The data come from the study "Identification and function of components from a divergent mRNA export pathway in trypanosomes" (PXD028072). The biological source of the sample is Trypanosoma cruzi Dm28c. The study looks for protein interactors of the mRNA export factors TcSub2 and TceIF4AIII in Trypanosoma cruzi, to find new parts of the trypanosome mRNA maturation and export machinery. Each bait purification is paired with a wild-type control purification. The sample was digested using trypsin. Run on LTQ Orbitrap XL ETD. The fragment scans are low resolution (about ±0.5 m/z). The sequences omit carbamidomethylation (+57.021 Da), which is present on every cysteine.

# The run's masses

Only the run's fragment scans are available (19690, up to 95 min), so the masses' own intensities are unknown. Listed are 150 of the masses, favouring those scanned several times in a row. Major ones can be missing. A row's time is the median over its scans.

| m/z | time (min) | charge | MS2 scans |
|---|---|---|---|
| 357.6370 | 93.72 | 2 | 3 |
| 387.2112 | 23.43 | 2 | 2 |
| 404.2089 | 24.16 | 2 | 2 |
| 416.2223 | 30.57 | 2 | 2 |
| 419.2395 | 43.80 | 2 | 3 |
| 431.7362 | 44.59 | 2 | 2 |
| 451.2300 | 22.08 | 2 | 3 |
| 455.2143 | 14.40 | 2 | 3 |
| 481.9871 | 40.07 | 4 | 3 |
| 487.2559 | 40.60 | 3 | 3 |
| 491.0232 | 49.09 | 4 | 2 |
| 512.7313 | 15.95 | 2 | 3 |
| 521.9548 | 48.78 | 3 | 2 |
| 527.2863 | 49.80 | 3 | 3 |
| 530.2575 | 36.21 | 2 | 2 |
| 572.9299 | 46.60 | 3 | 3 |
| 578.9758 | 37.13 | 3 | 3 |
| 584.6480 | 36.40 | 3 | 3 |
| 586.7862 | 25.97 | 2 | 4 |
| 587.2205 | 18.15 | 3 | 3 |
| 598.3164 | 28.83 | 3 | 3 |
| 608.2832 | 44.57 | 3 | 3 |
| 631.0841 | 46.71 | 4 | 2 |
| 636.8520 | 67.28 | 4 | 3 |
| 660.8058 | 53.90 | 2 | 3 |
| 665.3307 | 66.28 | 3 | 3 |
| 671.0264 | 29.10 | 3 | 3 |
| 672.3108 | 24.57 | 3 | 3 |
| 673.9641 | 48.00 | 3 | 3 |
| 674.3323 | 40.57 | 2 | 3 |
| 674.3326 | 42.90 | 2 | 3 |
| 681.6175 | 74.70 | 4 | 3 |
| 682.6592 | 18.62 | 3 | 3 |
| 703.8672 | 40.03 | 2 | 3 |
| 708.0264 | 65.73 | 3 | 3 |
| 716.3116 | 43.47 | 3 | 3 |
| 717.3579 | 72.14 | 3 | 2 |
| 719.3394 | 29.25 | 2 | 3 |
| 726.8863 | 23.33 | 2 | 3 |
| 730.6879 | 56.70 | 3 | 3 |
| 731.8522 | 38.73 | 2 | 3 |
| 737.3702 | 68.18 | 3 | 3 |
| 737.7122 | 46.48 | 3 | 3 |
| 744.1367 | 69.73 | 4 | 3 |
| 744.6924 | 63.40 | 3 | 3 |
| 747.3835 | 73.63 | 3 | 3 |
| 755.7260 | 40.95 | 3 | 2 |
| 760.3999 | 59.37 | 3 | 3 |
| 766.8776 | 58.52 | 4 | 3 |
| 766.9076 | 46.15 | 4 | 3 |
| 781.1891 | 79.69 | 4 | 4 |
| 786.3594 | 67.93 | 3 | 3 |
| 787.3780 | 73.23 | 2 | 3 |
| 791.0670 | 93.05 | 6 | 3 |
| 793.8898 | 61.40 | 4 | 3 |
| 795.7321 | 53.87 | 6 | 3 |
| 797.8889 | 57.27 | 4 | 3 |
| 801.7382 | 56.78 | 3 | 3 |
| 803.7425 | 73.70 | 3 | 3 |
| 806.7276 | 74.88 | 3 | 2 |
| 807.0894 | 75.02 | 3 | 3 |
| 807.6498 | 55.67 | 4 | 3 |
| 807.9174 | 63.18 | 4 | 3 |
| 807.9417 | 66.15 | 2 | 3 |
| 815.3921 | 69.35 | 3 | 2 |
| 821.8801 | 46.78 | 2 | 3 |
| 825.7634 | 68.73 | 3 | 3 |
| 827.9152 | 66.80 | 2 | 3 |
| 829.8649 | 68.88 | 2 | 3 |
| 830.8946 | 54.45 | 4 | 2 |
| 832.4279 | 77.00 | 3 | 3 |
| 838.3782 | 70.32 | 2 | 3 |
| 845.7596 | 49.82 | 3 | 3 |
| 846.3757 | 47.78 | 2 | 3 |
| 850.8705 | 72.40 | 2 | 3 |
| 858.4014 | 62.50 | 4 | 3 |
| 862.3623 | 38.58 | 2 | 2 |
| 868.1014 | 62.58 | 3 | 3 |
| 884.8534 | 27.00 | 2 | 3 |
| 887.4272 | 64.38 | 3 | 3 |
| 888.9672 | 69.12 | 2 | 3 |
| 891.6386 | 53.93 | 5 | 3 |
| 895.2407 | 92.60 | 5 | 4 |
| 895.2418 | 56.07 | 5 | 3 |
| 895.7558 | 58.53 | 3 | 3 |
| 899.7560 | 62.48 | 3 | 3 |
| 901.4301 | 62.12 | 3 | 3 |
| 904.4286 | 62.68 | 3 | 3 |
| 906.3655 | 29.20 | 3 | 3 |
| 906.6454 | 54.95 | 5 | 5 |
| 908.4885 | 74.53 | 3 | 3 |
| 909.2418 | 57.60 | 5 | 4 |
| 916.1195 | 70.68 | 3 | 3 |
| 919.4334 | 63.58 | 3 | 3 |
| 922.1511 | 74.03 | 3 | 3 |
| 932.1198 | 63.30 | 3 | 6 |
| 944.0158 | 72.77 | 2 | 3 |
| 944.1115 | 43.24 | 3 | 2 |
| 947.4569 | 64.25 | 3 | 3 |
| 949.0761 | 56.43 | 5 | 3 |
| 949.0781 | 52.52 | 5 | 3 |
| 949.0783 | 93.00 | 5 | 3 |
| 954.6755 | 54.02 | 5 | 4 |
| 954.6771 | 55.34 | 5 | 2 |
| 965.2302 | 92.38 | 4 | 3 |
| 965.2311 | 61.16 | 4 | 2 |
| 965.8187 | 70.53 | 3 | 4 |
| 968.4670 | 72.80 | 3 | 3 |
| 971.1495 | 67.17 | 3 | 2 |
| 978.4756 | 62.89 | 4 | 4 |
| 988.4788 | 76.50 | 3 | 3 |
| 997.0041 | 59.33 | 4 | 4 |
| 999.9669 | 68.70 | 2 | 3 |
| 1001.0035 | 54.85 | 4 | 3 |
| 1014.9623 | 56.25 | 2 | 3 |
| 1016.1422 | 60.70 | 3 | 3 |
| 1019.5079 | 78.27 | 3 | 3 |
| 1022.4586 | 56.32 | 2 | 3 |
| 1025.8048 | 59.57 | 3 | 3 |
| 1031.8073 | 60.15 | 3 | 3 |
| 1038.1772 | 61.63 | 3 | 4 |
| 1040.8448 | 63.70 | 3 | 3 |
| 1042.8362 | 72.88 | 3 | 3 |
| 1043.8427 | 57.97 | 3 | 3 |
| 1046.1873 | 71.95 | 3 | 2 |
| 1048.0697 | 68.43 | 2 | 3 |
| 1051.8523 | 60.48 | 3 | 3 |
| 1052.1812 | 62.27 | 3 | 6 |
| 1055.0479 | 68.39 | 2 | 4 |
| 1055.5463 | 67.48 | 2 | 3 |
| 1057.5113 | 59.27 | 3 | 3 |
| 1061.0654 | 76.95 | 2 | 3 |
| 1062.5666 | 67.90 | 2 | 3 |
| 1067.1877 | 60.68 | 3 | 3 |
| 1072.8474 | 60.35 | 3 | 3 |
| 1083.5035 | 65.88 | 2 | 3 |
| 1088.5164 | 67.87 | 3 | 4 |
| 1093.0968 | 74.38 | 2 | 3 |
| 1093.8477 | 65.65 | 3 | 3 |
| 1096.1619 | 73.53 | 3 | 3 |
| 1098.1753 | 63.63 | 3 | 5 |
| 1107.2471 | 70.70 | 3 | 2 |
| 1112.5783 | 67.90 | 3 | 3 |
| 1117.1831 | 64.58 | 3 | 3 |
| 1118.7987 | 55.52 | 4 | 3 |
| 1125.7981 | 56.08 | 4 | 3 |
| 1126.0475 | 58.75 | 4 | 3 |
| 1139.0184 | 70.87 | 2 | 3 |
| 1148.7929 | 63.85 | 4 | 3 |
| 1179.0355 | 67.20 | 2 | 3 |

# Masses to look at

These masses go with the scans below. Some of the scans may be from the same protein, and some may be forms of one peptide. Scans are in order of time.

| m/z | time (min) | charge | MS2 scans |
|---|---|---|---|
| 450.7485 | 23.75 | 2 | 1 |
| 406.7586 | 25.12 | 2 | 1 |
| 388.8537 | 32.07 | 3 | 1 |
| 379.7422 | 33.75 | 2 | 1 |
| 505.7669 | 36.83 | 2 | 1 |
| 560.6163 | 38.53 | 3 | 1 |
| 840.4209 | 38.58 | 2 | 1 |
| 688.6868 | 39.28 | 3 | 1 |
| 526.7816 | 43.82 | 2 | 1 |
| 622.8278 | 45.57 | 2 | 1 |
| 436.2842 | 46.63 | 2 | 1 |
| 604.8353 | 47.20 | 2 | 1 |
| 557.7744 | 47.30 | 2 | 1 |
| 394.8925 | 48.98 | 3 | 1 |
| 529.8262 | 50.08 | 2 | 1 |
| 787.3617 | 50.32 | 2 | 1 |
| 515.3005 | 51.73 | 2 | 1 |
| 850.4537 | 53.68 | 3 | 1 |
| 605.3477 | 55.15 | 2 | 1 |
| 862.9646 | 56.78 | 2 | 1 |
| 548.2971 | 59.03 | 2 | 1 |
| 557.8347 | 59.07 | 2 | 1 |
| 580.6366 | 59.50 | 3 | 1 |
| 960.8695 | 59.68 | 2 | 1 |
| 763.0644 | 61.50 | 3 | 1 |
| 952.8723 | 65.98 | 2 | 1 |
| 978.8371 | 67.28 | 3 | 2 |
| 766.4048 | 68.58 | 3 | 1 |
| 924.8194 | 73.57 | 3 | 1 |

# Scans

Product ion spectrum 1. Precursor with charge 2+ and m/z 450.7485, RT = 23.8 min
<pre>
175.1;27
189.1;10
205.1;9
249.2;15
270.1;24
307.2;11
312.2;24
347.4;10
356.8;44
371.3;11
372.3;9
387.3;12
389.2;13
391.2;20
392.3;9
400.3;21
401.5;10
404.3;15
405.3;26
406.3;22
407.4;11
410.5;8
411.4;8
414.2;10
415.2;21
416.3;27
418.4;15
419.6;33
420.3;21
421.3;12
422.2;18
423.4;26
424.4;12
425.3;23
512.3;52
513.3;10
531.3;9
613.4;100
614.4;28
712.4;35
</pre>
Interpreted peaks:
175.1 → y1+
312.2 → y2+
425.3 → y3+
512.3 → y4+
613.4 → y5+
307.2 → y5++
712.4 → y6+
356.8 → y6++
400.3 → y7++
189.1 → b2+
389.2 → b4+
270.1 → b3-H2O+
371.3 → b4-H2O+
513.3 → y4+ iso1
614.4 → y5+ iso1
Plausible peptides:
- TSVTSIHR	0.99
Source protein: ATP-dependent 6-phosphofructokinase (pfk, Q4E657)

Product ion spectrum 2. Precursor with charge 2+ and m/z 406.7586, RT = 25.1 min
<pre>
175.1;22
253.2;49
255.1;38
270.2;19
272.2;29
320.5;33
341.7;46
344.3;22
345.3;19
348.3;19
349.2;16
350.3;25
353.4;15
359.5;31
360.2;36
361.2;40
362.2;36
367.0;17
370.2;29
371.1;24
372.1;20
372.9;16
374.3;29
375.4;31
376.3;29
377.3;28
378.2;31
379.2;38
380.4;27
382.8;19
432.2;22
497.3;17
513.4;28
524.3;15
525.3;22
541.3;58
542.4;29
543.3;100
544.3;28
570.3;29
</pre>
Interpreted peaks: no ion series assigned
Plausible peptides: unassigned

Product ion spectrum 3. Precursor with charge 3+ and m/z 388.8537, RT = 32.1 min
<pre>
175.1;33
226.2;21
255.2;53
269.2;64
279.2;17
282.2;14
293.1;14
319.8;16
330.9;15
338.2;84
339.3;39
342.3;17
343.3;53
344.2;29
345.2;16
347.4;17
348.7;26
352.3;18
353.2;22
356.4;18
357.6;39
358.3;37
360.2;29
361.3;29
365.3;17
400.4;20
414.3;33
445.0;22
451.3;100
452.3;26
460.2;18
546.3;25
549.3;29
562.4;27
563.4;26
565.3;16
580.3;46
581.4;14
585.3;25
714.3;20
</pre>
Interpreted peaks:
175.1 → y1+
338.2 → y2+
451.3 → y3+
226.2 → y3++
580.3 → y4+
356.4 → y5++
282.2 → b3+
585.3 → b6+
293.1 → b6++
714.3 → b7+
357.6 → b7++
414.3 → b8++
562.4 → y4-H2O+
348.7 → b7-H2O++
452.3 → y3+ iso1
581.4 → y4+ iso1
Plausible peptides:
- GSHTAMELYR	0.99
Source protein: ATP-dependent 6-phosphofructokinase (pfk, Q4E657)

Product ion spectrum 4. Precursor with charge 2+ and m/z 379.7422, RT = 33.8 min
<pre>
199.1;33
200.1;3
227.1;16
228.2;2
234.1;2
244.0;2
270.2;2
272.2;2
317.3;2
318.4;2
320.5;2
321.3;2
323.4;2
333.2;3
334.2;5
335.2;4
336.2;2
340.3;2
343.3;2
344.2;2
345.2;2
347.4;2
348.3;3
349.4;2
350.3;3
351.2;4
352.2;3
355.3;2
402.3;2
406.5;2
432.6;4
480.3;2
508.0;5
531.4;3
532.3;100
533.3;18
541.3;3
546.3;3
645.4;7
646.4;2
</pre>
Interpreted peaks:
532.3 → y5+
645.4 → y6+
227.1 → b2+
199.1 → a2+
533.3 → y5+ iso1
646.4 → y6+ iso1
Plausible peptides:
- LIGQLSK	0.80
- something else	0.20
Source protein: ATP-dependent 6-phosphofructokinase (pfk, Q4E657), if the peptide is right

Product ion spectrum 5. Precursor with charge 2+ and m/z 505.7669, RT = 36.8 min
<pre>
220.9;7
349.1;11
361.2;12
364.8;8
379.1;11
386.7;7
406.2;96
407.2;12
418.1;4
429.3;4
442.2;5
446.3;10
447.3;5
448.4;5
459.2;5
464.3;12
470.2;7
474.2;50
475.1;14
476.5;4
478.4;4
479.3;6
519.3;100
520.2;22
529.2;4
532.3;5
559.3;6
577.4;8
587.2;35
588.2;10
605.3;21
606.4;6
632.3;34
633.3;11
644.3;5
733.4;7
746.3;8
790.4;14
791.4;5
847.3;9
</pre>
Interpreted peaks:
349.1 → y3+
406.2 → y4+
519.3 → y5+
632.3 → y6+
733.4 → y7+
790.4 → y8+
847.3 → y9+
220.9 → b2+
379.1 → b4+
605.3 → b6+
361.2 → b4-H2O+
474.2 → b5-H2O+
587.2 → b6-H2O+
644.3 → b7-H2O+
407.2 → y4+ iso1
475.1 → b5-H2O+ iso1
520.2 → y5+ iso1
588.2 → b6-H2O+ iso1
606.4 → b6+ iso1
633.3 → y6+ iso1
791.4 → y8+ iso1
Plausible peptides:
- YGGTILGSSR	0.99
Source protein: ATP-dependent 6-phosphofructokinase (pfk, Q4E657)

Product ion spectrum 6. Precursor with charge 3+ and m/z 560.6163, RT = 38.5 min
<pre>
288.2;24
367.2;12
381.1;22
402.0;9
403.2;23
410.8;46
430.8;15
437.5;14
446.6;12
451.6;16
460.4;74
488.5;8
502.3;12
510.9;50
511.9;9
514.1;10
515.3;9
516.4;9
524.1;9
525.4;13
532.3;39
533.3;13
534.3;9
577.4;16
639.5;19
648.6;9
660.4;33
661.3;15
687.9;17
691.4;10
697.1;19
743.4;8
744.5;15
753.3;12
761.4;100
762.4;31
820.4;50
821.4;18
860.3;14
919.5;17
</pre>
Interpreted peaks:
288.2 → y2+
403.2 → y3+
532.3 → y4+
660.4 → y5+
761.4 → y6+
860.3 → y7+
430.8 → y7++
367.2 → b4+
577.4 → b6+
691.4 → b7+
820.4 → b8+
410.8 → b8++
919.5 → b9+
460.4 → b9++
510.9 → b10++
639.5 → b12++
697.1 → b13++
753.3 → b14++
743.4 → y6-H2O+
687.9 → b13-H2O++
744.5 → b14-H2O++ or y6-NH3+
533.3 → y4+ iso1
661.3 → y5+ iso1
762.4 → y6+ iso1
821.4 → b8+ iso1
Plausible peptides:
- SHAAPLNEVTQEDLR	0.99
Source protein: a variant or close relative of ATP-dependent 6-phosphofructokinase (pfk, Q4E657)

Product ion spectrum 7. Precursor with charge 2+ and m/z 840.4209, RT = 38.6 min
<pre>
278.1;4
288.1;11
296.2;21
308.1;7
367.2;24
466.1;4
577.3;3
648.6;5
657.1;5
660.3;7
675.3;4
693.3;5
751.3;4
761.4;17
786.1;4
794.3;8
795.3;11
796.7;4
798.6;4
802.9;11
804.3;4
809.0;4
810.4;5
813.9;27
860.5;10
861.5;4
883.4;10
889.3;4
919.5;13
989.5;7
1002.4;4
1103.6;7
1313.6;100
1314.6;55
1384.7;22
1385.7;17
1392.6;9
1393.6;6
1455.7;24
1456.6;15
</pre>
The same neutral mass as scan 6, in a different charge state and at about the same time. Shared peaks include that scan's b4+, b6+, b9+, y2+, y5+, y6+ and y7+.
Interpreted peaks:
288.1 → y2+
660.3 → y5+
761.4 → y6+
860.5 → y7+
989.5 → y8+
1103.6 → y9+
1313.6 → y11+
1384.7 → y12+
693.3 → y12++
1455.7 → y13+
296.2 → b3+
367.2 → b4+
577.3 → b6+
919.5 → b9+
1392.6 → b13+
278.1 → b3-H2O+
1002.4 → b10-H2O+
861.5 → y7+ iso1
1314.6 → y11+ iso1
1385.7 → y12+ iso1
1393.6 → b13+ iso1
1456.6 → y13+ iso1
Plausible peptides:
- SHAAPLNEVTQEDLR	0.99
Source protein: a variant or close relative of ATP-dependent 6-phosphofructokinase (pfk, Q4E657)

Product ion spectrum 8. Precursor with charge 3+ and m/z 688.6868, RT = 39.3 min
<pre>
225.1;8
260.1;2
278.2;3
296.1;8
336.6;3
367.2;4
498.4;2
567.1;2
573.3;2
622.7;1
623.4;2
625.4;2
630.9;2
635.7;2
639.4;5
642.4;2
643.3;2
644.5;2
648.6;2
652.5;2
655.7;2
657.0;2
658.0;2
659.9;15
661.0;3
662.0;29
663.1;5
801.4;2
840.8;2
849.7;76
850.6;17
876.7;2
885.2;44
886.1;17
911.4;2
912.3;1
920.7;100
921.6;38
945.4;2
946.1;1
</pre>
Against scan 7, the neutral mass is about 384.21 Da heavier. Shared peaks include that scan's b3+ and b4+. Shifted by that mass, divided by the ion's charge: scan 7's y12++ to 885.2 (y15++ here).
Interpreted peaks:
573.3 → y9++
849.7 → y14++
885.2 → y15++
920.7 → y16++
659.9 → y17+++
225.1 → b2+
296.1 → b3+
367.2 → b4+
639.4 → b12++
278.2 → b3-H2O+
Plausible peptides:
- SHAAPLNEVTQEDLRVER	0.99
Source protein: a variant or close relative of ATP-dependent 6-phosphofructokinase (pfk, Q4E657)

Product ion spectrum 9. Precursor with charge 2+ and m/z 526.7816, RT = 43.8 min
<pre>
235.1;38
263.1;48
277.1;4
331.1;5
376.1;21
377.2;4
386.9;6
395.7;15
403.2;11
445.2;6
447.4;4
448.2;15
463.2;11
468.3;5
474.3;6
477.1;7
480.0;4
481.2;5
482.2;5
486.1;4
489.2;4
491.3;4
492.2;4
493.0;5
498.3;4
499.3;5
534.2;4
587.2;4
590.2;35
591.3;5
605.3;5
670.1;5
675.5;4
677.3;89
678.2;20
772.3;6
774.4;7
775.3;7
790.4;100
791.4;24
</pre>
Interpreted peaks:
448.2 → y3+
590.2 → y5+
677.3 → y6+
790.4 → y7+
395.7 → y7++
263.1 → b2+
376.1 → b3+
463.2 → b4+
534.2 → b5+
605.3 → b6+
772.3 → y7-H2O+
445.2 → b4-H2O+
587.2 → b6-H2O+
235.1 → a2+
377.2 → b3+ iso1
591.3 → y5+ iso1
678.2 → y6+ iso1
791.4 → y7+ iso1
Plausible peptides:
- VYLSAACLR	0.99
Source protein: Aminoglycoside phosphotransferase domain-containing protein (TCDM_08893, V5BFW1)

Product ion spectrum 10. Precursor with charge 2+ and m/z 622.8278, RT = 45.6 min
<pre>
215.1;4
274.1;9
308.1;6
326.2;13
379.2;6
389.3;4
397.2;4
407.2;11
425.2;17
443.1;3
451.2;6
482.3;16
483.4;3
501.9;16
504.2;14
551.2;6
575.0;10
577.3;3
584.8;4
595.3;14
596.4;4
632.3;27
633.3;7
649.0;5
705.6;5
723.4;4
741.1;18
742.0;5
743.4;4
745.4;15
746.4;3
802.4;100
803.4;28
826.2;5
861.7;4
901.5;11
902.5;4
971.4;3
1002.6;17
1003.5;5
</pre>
Interpreted peaks:
274.1 → y2+
389.3 → y3+
504.2 → y4+
632.3 → y5+
745.4 → y6+
802.4 → y7+
901.5 → y8+
451.2 → y8++
1002.6 → y9+
501.9 → y9++
443.1 → b4+
971.4 → b9+
326.2 → b3-H2O+
425.2 → b4-H2O+
482.3 → b5-H2O+
595.3 → b6-H2O+
723.4 → b7-H2O+
215.1 → a2+
483.4 → b5-H2O+ iso1
596.4 → b6-H2O+ iso1
633.3 → y5+ iso1
746.4 → y6+ iso1
803.4 → y7+ iso1
902.5 → y8+ iso1
1003.5 → y9+ iso1
Plausible peptides:
- EITVGLQDDVR	0.99
Source protein: ATP-dependent 6-phosphofructokinase (pfk, Q4E657)

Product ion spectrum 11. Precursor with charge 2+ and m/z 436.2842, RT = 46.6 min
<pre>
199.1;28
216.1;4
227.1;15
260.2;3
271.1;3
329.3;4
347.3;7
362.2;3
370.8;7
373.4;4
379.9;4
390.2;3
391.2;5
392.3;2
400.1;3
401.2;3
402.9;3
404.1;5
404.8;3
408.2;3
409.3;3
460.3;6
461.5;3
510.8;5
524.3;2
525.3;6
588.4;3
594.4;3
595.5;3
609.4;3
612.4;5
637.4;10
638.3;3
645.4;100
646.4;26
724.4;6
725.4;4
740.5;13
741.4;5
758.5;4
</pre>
Interpreted peaks:
260.2 → y2+
347.3 → y3+
460.3 → y4+
588.4 → y5+
645.4 → y6+
758.5 → y7+
227.1 → b2+
525.3 → b5+
612.4 → b6+
740.5 → b7+
329.3 → y3-H2O+
594.4 → b6-H2O+
199.1 → a2+
646.4 → y6+ iso1
Plausible peptides:
- LIGQLSKL	0.99
Source protein: ATP-dependent 6-phosphofructokinase (pfk, Q4E657)

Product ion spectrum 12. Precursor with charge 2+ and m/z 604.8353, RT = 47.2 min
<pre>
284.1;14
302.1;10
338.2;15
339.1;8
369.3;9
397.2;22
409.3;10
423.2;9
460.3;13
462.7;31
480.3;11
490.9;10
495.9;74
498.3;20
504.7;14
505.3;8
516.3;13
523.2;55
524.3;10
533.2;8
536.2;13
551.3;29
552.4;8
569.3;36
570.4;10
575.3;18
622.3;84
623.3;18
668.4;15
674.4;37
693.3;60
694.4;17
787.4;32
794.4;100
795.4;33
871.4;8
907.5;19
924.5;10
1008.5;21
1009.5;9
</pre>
Interpreted peaks:
338.2 → y2+
409.3 → y3+
523.2 → y4+
622.3 → y5+
693.3 → y6+
794.4 → y7+
907.5 → y8+
1008.5 → y9+
504.7 → y9++
302.1 → b3+
516.3 → b5+
871.4 → b9+
284.1 → b3-H2O+
397.2 → b4-H2O+
498.3 → b5-H2O+
569.3 → b6-H2O+
668.4 → b7-H2O+
524.3 → y4+ iso1
570.4 → b6-H2O+ iso1
623.3 → y5+ iso1
694.4 → y6+ iso1
795.4 → y7+ iso1
1009.5 → y9+ iso1
Plausible peptides:
- SLTLTAVNAYR	0.99
Source protein: ATP-dependent 6-phosphofructokinase (pfk, Q4E657)

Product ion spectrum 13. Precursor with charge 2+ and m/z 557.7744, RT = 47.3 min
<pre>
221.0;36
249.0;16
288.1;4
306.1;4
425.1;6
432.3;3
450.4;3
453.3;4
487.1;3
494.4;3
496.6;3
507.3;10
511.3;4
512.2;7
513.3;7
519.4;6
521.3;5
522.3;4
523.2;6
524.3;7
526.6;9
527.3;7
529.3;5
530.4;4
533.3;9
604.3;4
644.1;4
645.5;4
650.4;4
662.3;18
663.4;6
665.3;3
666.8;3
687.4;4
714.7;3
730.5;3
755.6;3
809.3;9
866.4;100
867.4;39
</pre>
Interpreted peaks:
432.3 → y4+
533.3 → y5+
662.3 → y6+
809.3 → y7+
866.4 → y8+
507.3 → y9++
249.0 → b2+
306.1 → b3+
453.3 → b4+
288.1 → b3-H2O+
665.3 → b6-H2O+
221.0 → a2+
425.1 → a4+
663.4 → y6+ iso1
867.4 → y8+ iso1
Plausible peptides:
- TFGFETAVDK	0.99
Source protein: ATP-dependent 6-phosphofructokinase (pfk, Q4E657)

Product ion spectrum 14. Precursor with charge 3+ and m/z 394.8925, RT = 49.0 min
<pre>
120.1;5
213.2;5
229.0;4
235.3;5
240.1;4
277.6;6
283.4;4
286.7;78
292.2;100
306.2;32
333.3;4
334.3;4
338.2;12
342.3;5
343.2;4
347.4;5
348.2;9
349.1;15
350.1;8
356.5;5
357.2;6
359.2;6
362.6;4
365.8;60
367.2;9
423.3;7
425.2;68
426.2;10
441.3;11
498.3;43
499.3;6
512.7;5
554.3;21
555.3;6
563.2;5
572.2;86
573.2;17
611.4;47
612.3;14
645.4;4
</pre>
Interpreted peaks:
338.2 → y2+
425.2 → y3+
213.2 → y3++
572.2 → y4+
286.7 → y4++
498.3 → b4+
611.4 → b5+
306.2 → b5++
423.3 → b7++
554.3 → y4-H2O+
367.2 → b3-H2O+
120.1 → imm(F)
426.2 → y3+ iso1
499.3 → b4+ iso1
573.2 → y4+ iso1
612.3 → b5+ iso1
Plausible peptides:
- LRDLLFSYR	0.99
Source protein: Aminoglycoside phosphotransferase domain-containing protein (TCDM_08893, V5BFW1)

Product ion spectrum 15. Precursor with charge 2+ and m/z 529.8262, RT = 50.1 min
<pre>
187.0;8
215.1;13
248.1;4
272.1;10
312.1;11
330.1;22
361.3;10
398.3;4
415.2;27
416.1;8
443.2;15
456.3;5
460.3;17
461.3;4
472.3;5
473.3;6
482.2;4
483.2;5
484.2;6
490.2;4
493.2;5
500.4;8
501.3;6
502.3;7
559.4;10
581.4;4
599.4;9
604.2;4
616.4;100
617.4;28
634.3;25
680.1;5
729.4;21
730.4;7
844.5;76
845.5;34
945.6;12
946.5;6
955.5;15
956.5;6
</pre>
Interpreted peaks:
248.1 → y2+
361.3 → y3+
460.3 → y4+
559.4 → y5+
616.4 → y6+
729.4 → y7+
844.5 → y8+
945.6 → y9+
473.3 → y9++
215.1 → b2+
330.1 → b3+
443.2 → b4+
500.4 → b5+
312.1 → b3-H2O+
482.2 → b5-H2O+
483.2 → b5-NH3+
581.4 → b6-H2O+
187.0 → a2+
415.2 → a4+
472.3 → a5+
599.4 → b6+ or y6-NH3+
461.3 → y4+ iso1
617.4 → y6+ iso1
730.4 → y7+ iso1
845.5 → y8+ iso1
946.5 → y9+ iso1
Plausible peptides:
- LTDIGVVLTK	0.99
Source protein: ATP-dependent 6-phosphofructokinase (pfk, Q4E657)

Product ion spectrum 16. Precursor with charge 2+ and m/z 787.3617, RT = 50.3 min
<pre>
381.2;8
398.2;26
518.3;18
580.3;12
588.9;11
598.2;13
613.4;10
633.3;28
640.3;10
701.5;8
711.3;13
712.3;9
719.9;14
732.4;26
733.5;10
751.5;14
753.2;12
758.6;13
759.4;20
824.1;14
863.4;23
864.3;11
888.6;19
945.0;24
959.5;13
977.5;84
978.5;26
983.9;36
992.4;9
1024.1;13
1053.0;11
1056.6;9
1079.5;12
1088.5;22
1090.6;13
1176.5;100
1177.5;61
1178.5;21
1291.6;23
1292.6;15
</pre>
Interpreted peaks:
518.3 → y4+
633.3 → y5+
732.4 → y6+
863.4 → y7+
992.4 → y8+
1079.5 → y9+
1176.5 → y10+
588.9 → y10++
1291.6 → y11+
398.2 → b4+
711.3 → b7+
381.2 → b4-NH3+
733.5 → y6+ iso1
864.3 → y7+ iso1
1177.5 → y10+ iso1
1292.6 → y11+ iso1
Plausible peptides:
- GPQDPSEMVDTLER	0.99
Source protein: a variant or close relative of ATP-dependent 6-phosphofructokinase (pfk, Q4E657)

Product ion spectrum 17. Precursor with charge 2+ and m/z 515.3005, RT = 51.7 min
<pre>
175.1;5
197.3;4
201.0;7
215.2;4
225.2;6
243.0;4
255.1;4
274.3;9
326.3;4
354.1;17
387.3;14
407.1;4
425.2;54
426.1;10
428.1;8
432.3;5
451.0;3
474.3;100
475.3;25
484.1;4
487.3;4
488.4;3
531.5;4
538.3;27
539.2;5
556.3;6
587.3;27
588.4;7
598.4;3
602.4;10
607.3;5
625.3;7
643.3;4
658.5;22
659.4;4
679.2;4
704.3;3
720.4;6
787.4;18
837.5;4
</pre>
Interpreted peaks:
175.1 → y1+
274.3 → y2+
387.3 → y3+
474.3 → y4+
587.3 → y5+
658.5 → y6+
787.4 → y7+
243.0 → b2+
556.3 → b5+
643.3 → b6+
225.2 → b2-H2O+
354.1 → b3-H2O+
425.2 → b4-H2O+
538.3 → b5-H2O+
625.3 → b6-H2O+
837.5 → b8-H2O+
215.2 → a2+
426.1 → b4-H2O+ iso1
475.3 → y4+ iso1
539.2 → b5-H2O+ iso1
588.4 → y5+ iso1
659.4 → y6+ iso1
Plausible peptides:
- ELEAISLVR	0.99
Source protein: ATP-dependent 6-phosphofructokinase (pfk, Q4E657)

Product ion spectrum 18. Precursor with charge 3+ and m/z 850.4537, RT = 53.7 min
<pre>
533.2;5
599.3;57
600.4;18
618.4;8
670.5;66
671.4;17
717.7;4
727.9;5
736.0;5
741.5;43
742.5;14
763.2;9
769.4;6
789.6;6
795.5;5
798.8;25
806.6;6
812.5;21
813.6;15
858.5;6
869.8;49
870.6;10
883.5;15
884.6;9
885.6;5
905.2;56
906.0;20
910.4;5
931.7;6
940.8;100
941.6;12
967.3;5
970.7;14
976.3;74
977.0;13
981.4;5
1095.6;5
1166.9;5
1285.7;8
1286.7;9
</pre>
Interpreted peaks:
599.3 → y7+
670.5 → y8+
741.5 → y9+
812.5 → y10+
883.5 → y11+
618.4 → b7+
1285.7 → b16+
763.2 → b19++
798.8 → b20++
869.8 → b22++
905.2 → b23++
940.8 → b24++
976.3 → b25++
1095.6 → b28++
1166.9 → b30++
795.5 → y10-NH3+
789.6 → b20-H2O++
931.7 → b24-H2O++
671.4 → y8+ iso1
742.5 → y9+ iso1
884.6 → y11+ iso1
Plausible peptides:
- VSFGGVAPAAGGATAAPAAAAAAAAPAAAAAK	0.85
- something else	0.15
Source protein: Large ribosomal subunit protein P1 (P26643)

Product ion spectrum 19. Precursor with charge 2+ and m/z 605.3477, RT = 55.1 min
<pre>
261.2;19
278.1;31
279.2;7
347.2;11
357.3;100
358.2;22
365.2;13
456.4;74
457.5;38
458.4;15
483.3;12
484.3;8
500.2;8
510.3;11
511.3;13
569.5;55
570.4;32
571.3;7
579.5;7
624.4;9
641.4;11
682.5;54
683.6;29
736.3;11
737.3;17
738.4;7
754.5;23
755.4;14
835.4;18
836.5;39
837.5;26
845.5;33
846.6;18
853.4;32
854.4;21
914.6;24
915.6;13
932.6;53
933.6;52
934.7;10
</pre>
Interpreted peaks:
357.3 → y3+
456.4 → y4+
569.5 → y5+
682.5 → y6+
845.5 → y7+
932.6 → y8+
278.1 → b2+
365.2 → b3+
641.4 → b5+
754.5 → b6+
853.4 → b7+
914.6 → y8-H2O+
261.2 → b2-NH3+
347.2 → b3-H2O+
510.3 → b4-H2O+
511.3 → b4-NH3+
736.3 → b6-H2O+
737.3 → b6-NH3+
835.4 → b7-H2O+
836.5 → b7-NH3+
500.2 → a4+
358.2 → y3+ iso1
683.6 → y6+ iso1
738.4 → b6-NH3+ iso1
837.5 → b7-NH3+ iso1
846.6 → y7+ iso1
854.4 → b7+ iso1
Plausible peptides:
- YNSYILVPIK	0.99
Source protein: ATP-dependent 6-phosphofructokinase (pfk, Q4E657)

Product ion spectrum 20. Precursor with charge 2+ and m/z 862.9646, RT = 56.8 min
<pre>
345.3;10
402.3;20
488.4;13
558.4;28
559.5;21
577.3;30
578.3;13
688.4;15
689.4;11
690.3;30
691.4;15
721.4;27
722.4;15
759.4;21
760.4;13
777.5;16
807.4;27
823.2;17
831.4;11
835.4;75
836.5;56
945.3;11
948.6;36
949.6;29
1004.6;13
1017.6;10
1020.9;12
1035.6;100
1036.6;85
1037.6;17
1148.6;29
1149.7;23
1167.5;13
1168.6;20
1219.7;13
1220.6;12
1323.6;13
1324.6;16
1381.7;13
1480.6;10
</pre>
Interpreted peaks:
345.3 → y3+
402.3 → y4+
558.4 → y6+
721.4 → y7+
835.4 → y8+
948.6 → y9+
1035.6 → y10+
1148.6 → y11+
1219.7 → y12+
577.3 → b6+
690.3 → b7+
777.5 → b8+
1004.6 → b10+
1167.5 → b11+
1323.6 → b13+
1017.6 → y10-H2O+
488.4 → b5-H2O+
759.4 → b8-H2O+
578.3 → b6+ iso1
691.4 → b7+ iso1
722.4 → y7+ iso1
760.4 → b8-H2O+ iso1
1149.7 → y11+ iso1
1220.6 → y12+ iso1
Plausible peptides:
- AAYAEAISLNYGVGVVK	0.99
Source protein: ATP-dependent 6-phosphofructokinase (pfk, Q4E657)

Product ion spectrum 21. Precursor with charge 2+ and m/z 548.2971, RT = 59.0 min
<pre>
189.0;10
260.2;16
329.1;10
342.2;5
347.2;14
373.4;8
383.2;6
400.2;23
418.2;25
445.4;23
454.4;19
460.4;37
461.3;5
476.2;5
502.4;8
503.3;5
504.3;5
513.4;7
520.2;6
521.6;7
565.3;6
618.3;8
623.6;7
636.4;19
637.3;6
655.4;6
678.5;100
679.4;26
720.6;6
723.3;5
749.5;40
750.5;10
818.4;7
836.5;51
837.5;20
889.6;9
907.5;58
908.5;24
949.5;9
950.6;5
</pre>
Interpreted peaks:
373.4 → y3+
460.4 → y4+
678.5 → y6+
749.5 → y7+
836.5 → y8+
907.5 → y9+
454.4 → y9++
189.0 → b2+
347.2 → b4+
418.2 → b5+
565.3 → b6+
636.4 → b7+
723.3 → b8+
949.5 → b10+
513.4 → y5-H2O+
889.6 → y9-H2O+
445.4 → y9-H2O++
329.1 → b4-H2O+
400.2 → b5-H2O+
618.3 → b7-H2O+
260.2 → y2+ or b3+
461.3 → y4+ iso1
637.3 → b7+ iso1
679.4 → y6+ iso1
750.5 → y7+ iso1
837.5 → y8+ iso1
908.5 → y9+ iso1
950.6 → b10+ iso1
Plausible peptides:
- GMASAFASILK	0.99
Source protein: Large ribosomal subunit protein P1 (P26643)

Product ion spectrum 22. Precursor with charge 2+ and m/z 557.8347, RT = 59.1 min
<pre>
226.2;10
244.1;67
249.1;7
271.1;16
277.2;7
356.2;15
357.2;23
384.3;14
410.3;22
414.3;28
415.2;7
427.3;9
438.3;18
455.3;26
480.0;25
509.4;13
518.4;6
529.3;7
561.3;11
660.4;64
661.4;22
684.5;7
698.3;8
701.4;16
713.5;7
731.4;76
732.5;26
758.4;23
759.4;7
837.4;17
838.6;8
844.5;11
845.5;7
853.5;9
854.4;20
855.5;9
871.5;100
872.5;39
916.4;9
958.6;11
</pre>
Interpreted peaks:
244.1 → y2+
357.2 → y3+
414.3 → y4+
561.3 → y5+
660.4 → y6+
731.4 → y7+
844.5 → y8+
958.6 → y9+
480.0 → y9++
529.3 → y10++
271.1 → b3+
384.3 → b4+
455.3 → b5+
701.4 → b7+
758.4 → b8+
871.5 → b9+
226.2 → y2-H2O+
713.5 → y7-H2O+
438.3 → b5-NH3+
684.5 → b7-NH3+
853.5 → b9-H2O+
854.4 → b9-NH3+
356.2 → a4+
415.2 → y4+ iso1
661.4 → y6+ iso1
732.5 → y7+ iso1
759.4 → b8+ iso1
845.5 → y8+ iso1
855.5 → b9-NH3+ iso1
872.5 → b9+ iso1
Plausible peptides:
- GVNLAVFGIPK	0.50
- GVNIAVFGIPK	0.50
Source protein: a variant or close relative of ATP-dependent 6-phosphofructokinase (pfk, Q4E657)

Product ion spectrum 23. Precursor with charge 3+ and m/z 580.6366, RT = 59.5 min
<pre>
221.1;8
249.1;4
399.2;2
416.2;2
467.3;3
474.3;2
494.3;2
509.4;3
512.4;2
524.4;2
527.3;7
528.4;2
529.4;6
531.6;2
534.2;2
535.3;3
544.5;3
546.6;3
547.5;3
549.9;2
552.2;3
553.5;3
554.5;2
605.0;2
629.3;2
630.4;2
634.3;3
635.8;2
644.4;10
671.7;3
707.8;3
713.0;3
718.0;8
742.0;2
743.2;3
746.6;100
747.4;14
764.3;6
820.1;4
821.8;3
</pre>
Interpreted peaks:
474.3 → y4+
644.4 → y6+
529.4 → y10++
718.0 → y13++
746.6 → y14++
820.1 → y15++
249.1 → b2+
221.1 → a2+
Plausible peptides:
- TFGFETAVDKAVEAVR	0.90
Source protein: ATP-dependent 6-phosphofructokinase (pfk, Q4E657)

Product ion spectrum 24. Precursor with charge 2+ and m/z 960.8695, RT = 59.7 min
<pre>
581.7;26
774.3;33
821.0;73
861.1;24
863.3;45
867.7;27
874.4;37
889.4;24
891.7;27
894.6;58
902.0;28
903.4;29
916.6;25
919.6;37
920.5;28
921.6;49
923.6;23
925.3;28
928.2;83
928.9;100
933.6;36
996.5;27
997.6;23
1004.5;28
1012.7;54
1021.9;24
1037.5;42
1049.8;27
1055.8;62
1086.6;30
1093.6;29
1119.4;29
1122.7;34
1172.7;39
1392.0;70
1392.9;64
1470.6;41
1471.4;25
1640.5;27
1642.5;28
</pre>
Interpreted peaks:
774.3 → b6+
889.4 → b7+
1004.5 → b8+
1119.4 → b9+
1470.6 → b12+
1640.5 → b14+
821.0 → b14++
894.6 → b15++
1471.4 → b12+ iso1
Plausible peptides:
- KEEEEEDDDM[Oxidation]GFGLFD	0.90
Source protein: Large ribosomal subunit protein P1 (P26643)

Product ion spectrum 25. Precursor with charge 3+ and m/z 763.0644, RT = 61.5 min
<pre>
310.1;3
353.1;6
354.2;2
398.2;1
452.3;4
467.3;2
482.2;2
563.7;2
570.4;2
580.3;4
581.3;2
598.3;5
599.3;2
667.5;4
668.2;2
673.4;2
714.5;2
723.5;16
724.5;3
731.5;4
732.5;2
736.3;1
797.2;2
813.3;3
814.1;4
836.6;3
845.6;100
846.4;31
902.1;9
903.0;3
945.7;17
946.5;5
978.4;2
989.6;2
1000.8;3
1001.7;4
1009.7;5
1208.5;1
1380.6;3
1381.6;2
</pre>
Interpreted peaks:
482.2 → y4+
978.4 → y8+
723.5 → y12++
845.6 → y14++
902.1 → y15++
945.7 → y16++
1009.7 → y17++
398.2 → b4+
598.3 → b6+
989.6 → b18++
836.6 → y14-H2O++
580.3 → b6-H2O+
599.3 → b6+ iso1
Plausible peptides:
- LGVQSIPFPEQLVM[Oxidation]IHGDYK	0.99
Source protein: Aminoglycoside phosphotransferase domain-containing protein (TCDM_08893, V5BFW1)

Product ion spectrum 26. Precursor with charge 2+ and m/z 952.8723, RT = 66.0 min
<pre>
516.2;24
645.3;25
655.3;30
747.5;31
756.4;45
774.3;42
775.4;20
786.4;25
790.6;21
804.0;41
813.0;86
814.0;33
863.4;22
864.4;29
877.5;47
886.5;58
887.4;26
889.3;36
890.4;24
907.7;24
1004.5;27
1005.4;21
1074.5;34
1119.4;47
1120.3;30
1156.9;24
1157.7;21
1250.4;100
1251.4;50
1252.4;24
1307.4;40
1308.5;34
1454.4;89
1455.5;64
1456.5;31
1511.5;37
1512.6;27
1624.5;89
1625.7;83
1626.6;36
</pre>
Against scan 24, this peptide measures about 15.99 Da lighter. Recurring here: that scan's b6+, b7+, b8+ and b9+. Shifted by that mass, divided by the ion's charge: scan 24's b12+ to 1454.4, b14+ to 1624.5, b14++ to 813.0, b15++ to 886.5.
Interpreted peaks:
655.3 → y6+
786.4 → y7+
516.2 → b4+
645.3 → b5+
774.3 → b6+
889.3 → b7+
1004.5 → b8+
1119.4 → b9+
1250.4 → b10+
1307.4 → b11+
1454.4 → b12+
1511.5 → b13+
756.4 → b13++
1624.5 → b14+
813.0 → b14++
886.5 → b15++
775.4 → b6+ iso1
890.4 → b7+ iso1
1005.4 → b8+ iso1
1120.3 → b9+ iso1
1251.4 → b10+ iso1
1308.5 → b11+ iso1
1455.5 → b12+ iso1
1512.6 → b13+ iso1
1625.7 → b14+ iso1
Plausible peptides:
- KEEEEEDDDMGFGLFD	0.99
Source protein: Large ribosomal subunit protein P1 (P26643)

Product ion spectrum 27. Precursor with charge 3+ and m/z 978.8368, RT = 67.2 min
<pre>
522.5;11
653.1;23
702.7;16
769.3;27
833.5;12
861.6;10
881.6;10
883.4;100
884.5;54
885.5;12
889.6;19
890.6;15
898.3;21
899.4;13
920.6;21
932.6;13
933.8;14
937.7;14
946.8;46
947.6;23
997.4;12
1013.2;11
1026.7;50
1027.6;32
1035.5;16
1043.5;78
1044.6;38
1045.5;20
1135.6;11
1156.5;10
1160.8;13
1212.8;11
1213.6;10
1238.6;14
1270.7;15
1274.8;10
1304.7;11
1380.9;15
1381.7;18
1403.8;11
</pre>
Interpreted peaks:
883.4 → y8+
1043.5 → y9+
522.5 → y9++
1156.5 → y10+
1270.7 → y12+
1035.5 → b9+
1304.7 → b12+
653.1 → b12++
1403.8 → b13+
702.7 → b13++
861.6 → b16++
946.8 → b18++
1026.7 → b19++
1274.8 → b24++
1380.9 → b26++
769.3 → y7-NH3+
937.7 → b18-H2O++
884.5 → y8+ iso1
1044.6 → y9+ iso1
Plausible peptides:
- IHFNPPETVVGIVTCGGICPGLNDVIR	0.90
Source protein: ATP-dependent 6-phosphofructokinase (pfk, Q4E657)

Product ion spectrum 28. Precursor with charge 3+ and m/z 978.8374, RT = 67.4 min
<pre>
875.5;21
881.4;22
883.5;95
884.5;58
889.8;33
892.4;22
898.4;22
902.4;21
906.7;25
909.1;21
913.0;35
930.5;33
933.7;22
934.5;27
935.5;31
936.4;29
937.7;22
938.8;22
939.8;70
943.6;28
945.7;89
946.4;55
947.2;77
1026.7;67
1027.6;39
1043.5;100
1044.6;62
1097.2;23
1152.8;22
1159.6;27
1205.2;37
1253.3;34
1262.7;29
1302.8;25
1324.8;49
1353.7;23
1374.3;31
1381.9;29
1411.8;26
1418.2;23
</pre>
The same precursor as scan 27 and at about the same time. Recurring here: scan 27's b18++, b19++, y8+ and y9+.
Interpreted peaks:
883.5 → y8+
1043.5 → y9+
889.8 → b17++
946.4 → b18++
1026.7 → b19++
884.5 → y8+ iso1
1044.6 → y9+ iso1
Plausible peptides:
- IHFNPPETVVGIVTCGGICPGLNDVIR	0.60
- something else	0.40
Source protein: ATP-dependent 6-phosphofructokinase (pfk, Q4E657), if the peptide is right

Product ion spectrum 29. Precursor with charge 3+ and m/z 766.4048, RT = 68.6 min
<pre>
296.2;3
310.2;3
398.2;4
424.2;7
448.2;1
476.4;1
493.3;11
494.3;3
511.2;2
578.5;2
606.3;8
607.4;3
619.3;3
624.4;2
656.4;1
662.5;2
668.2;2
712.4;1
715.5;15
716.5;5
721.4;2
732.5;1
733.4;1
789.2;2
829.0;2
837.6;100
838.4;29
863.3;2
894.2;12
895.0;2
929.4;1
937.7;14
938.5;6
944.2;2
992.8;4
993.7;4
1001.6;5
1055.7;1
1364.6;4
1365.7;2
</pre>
Interpreted peaks:
310.2 → y2+
619.3 → y5+
863.3 → y7+
715.5 → y12++
837.6 → y14++
894.2 → y15++
937.7 → y16++
1001.6 → y17++
296.2 → b3+
424.2 → b4+
511.2 → b5+
624.4 → b6+
721.4 → b7+
493.3 → b5-H2O+
606.3 → b6-H2O+
Plausible peptides:
- [Delta:H(2)C(2)]-LGVQSIPFPEQLVMIHGDYK	0.85
- something else	0.15
Source protein: Aminoglycoside phosphotransferase domain-containing protein (TCDM_08893, V5BFW1)

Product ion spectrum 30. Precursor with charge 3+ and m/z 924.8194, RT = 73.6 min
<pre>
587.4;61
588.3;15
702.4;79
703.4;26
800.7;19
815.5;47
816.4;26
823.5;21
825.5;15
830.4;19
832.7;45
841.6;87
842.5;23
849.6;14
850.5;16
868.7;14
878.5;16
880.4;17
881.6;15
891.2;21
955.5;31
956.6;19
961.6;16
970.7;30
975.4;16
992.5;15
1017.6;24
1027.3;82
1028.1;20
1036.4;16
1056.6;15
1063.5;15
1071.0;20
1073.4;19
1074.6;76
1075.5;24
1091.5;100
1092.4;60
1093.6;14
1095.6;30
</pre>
Interpreted peaks:
587.4 → y5+
702.4 → y6+
815.5 → y7+
1017.6 → y9+
1074.6 → y10+
841.6 → y17++
891.2 → y18++
992.5 → b9+
1091.5 → b10+
800.7 → b16++
878.5 → b18++
1056.6 → y10-H2O+
975.4 → b9-NH3+
970.7 → b20-H2O++
1027.3 → b21-H2O++
588.3 → y5+ iso1
703.4 → y6+ iso1
816.4 → y7+ iso1
1075.5 → y10+ iso1
1092.4 → b10+ iso1
Plausible peptides:
- AEDNSLQYAVPGGLIAVGTTLDPTLTR	0.90
Source protein: protein-synthesizing GTPase (TCDM_05764, V5DEC0)

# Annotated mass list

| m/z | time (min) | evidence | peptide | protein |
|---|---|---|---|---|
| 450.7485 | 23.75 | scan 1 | TSVTSIHR | pfk |
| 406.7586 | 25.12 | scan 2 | unlabelled | - |
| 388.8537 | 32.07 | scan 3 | GSHTAMELYR | pfk |
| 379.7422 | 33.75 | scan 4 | LIGQLSK (uncertain) | pfk, if the peptide is right |
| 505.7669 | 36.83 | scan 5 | YGGTILGSSR | pfk |
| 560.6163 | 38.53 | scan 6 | SHAAPLNEVTQEDLR | a variant or close relative of pfk |
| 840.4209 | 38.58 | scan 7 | SHAAPLNEVTQEDLR | a variant or close relative of pfk |
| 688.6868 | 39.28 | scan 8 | SHAAPLNEVTQEDLRVER | a variant or close relative of pfk |
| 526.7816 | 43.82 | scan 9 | VYLSAACLR | Aminoglycoside phosphotransferase domain-containing protein (V5BFW1) |
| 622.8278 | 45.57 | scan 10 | EITVGLQDDVR | pfk |
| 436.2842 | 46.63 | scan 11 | LIGQLSKL | pfk |
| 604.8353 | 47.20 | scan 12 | SLTLTAVNAYR | pfk |
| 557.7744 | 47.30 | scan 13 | TFGFETAVDK | pfk |
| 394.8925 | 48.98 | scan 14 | LRDLLFSYR | Aminoglycoside phosphotransferase domain-containing protein (V5BFW1) |
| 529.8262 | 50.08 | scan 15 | LTDIGVVLTK | pfk |
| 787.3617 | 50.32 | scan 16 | GPQDPSEMVDTLER | a variant or close relative of pfk |
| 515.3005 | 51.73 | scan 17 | ELEAISLVR | pfk |
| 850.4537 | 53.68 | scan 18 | VSFGGVAPAAGGATAAPAAAAAAAAPAAAAAK | Large ribosomal subunit protein P1 (P26643) |
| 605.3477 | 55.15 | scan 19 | YNSYILVPIK | pfk |
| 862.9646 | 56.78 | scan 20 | AAYAEAISLNYGVGVVK | pfk |
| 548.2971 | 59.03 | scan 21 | GMASAFASILK | Large ribosomal subunit protein P1 (P26643) |
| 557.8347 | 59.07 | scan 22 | GVNLAVFGIPK (I or L uncertain) | a variant or close relative of pfk |
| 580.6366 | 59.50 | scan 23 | TFGFETAVDKAVEAVR | pfk |
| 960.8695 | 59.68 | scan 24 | KEEEEEDDDM[Oxidation]GFGLFD | Large ribosomal subunit protein P1 (P26643) |
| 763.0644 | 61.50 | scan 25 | LGVQSIPFPEQLVM[Oxidation]IHGDYK | Aminoglycoside phosphotransferase domain-containing protein (V5BFW1) |
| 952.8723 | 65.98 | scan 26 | KEEEEEDDDMGFGLFD | Large ribosomal subunit protein P1 (P26643) |
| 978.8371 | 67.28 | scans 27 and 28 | IHFNPPETVVGIVTCGGICPGLNDVIR | pfk |
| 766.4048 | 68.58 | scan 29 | [Delta:H(2)C(2)]-LGVQSIPFPEQLVMIHGDYK | Aminoglycoside phosphotransferase domain-containing protein (V5BFW1) |
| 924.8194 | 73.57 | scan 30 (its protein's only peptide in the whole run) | AEDNSLQYAVPGGLIAVGTTLDPTLTR | protein-synthesizing GTPase (V5DEC0) (rests on one peptide) |

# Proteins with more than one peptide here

- Scans 1, 3, 5, 6, 7, 8, 10, 11, 12, 13, 15, 16, 17, 19, 20, 22, 23 and 27: 17 peptides of ATP-dependent 6-phosphofructokinase (pfk, Q4E657) or of its close relatives. Scans 4 and 28 may belong here too.
- Scans 9, 14, 25 and 29: 3 peptides of Aminoglycoside phosphotransferase domain-containing protein (TCDM_08893, V5BFW1). These scans cover residues 655-683 and 770-778 of its 826 residues.
- Scans 18, 21, 24 and 26: 3 peptides of Large ribosomal subunit protein P1 (P26643). These scans cover residues 41-51 and 62-109 of its 109 residues.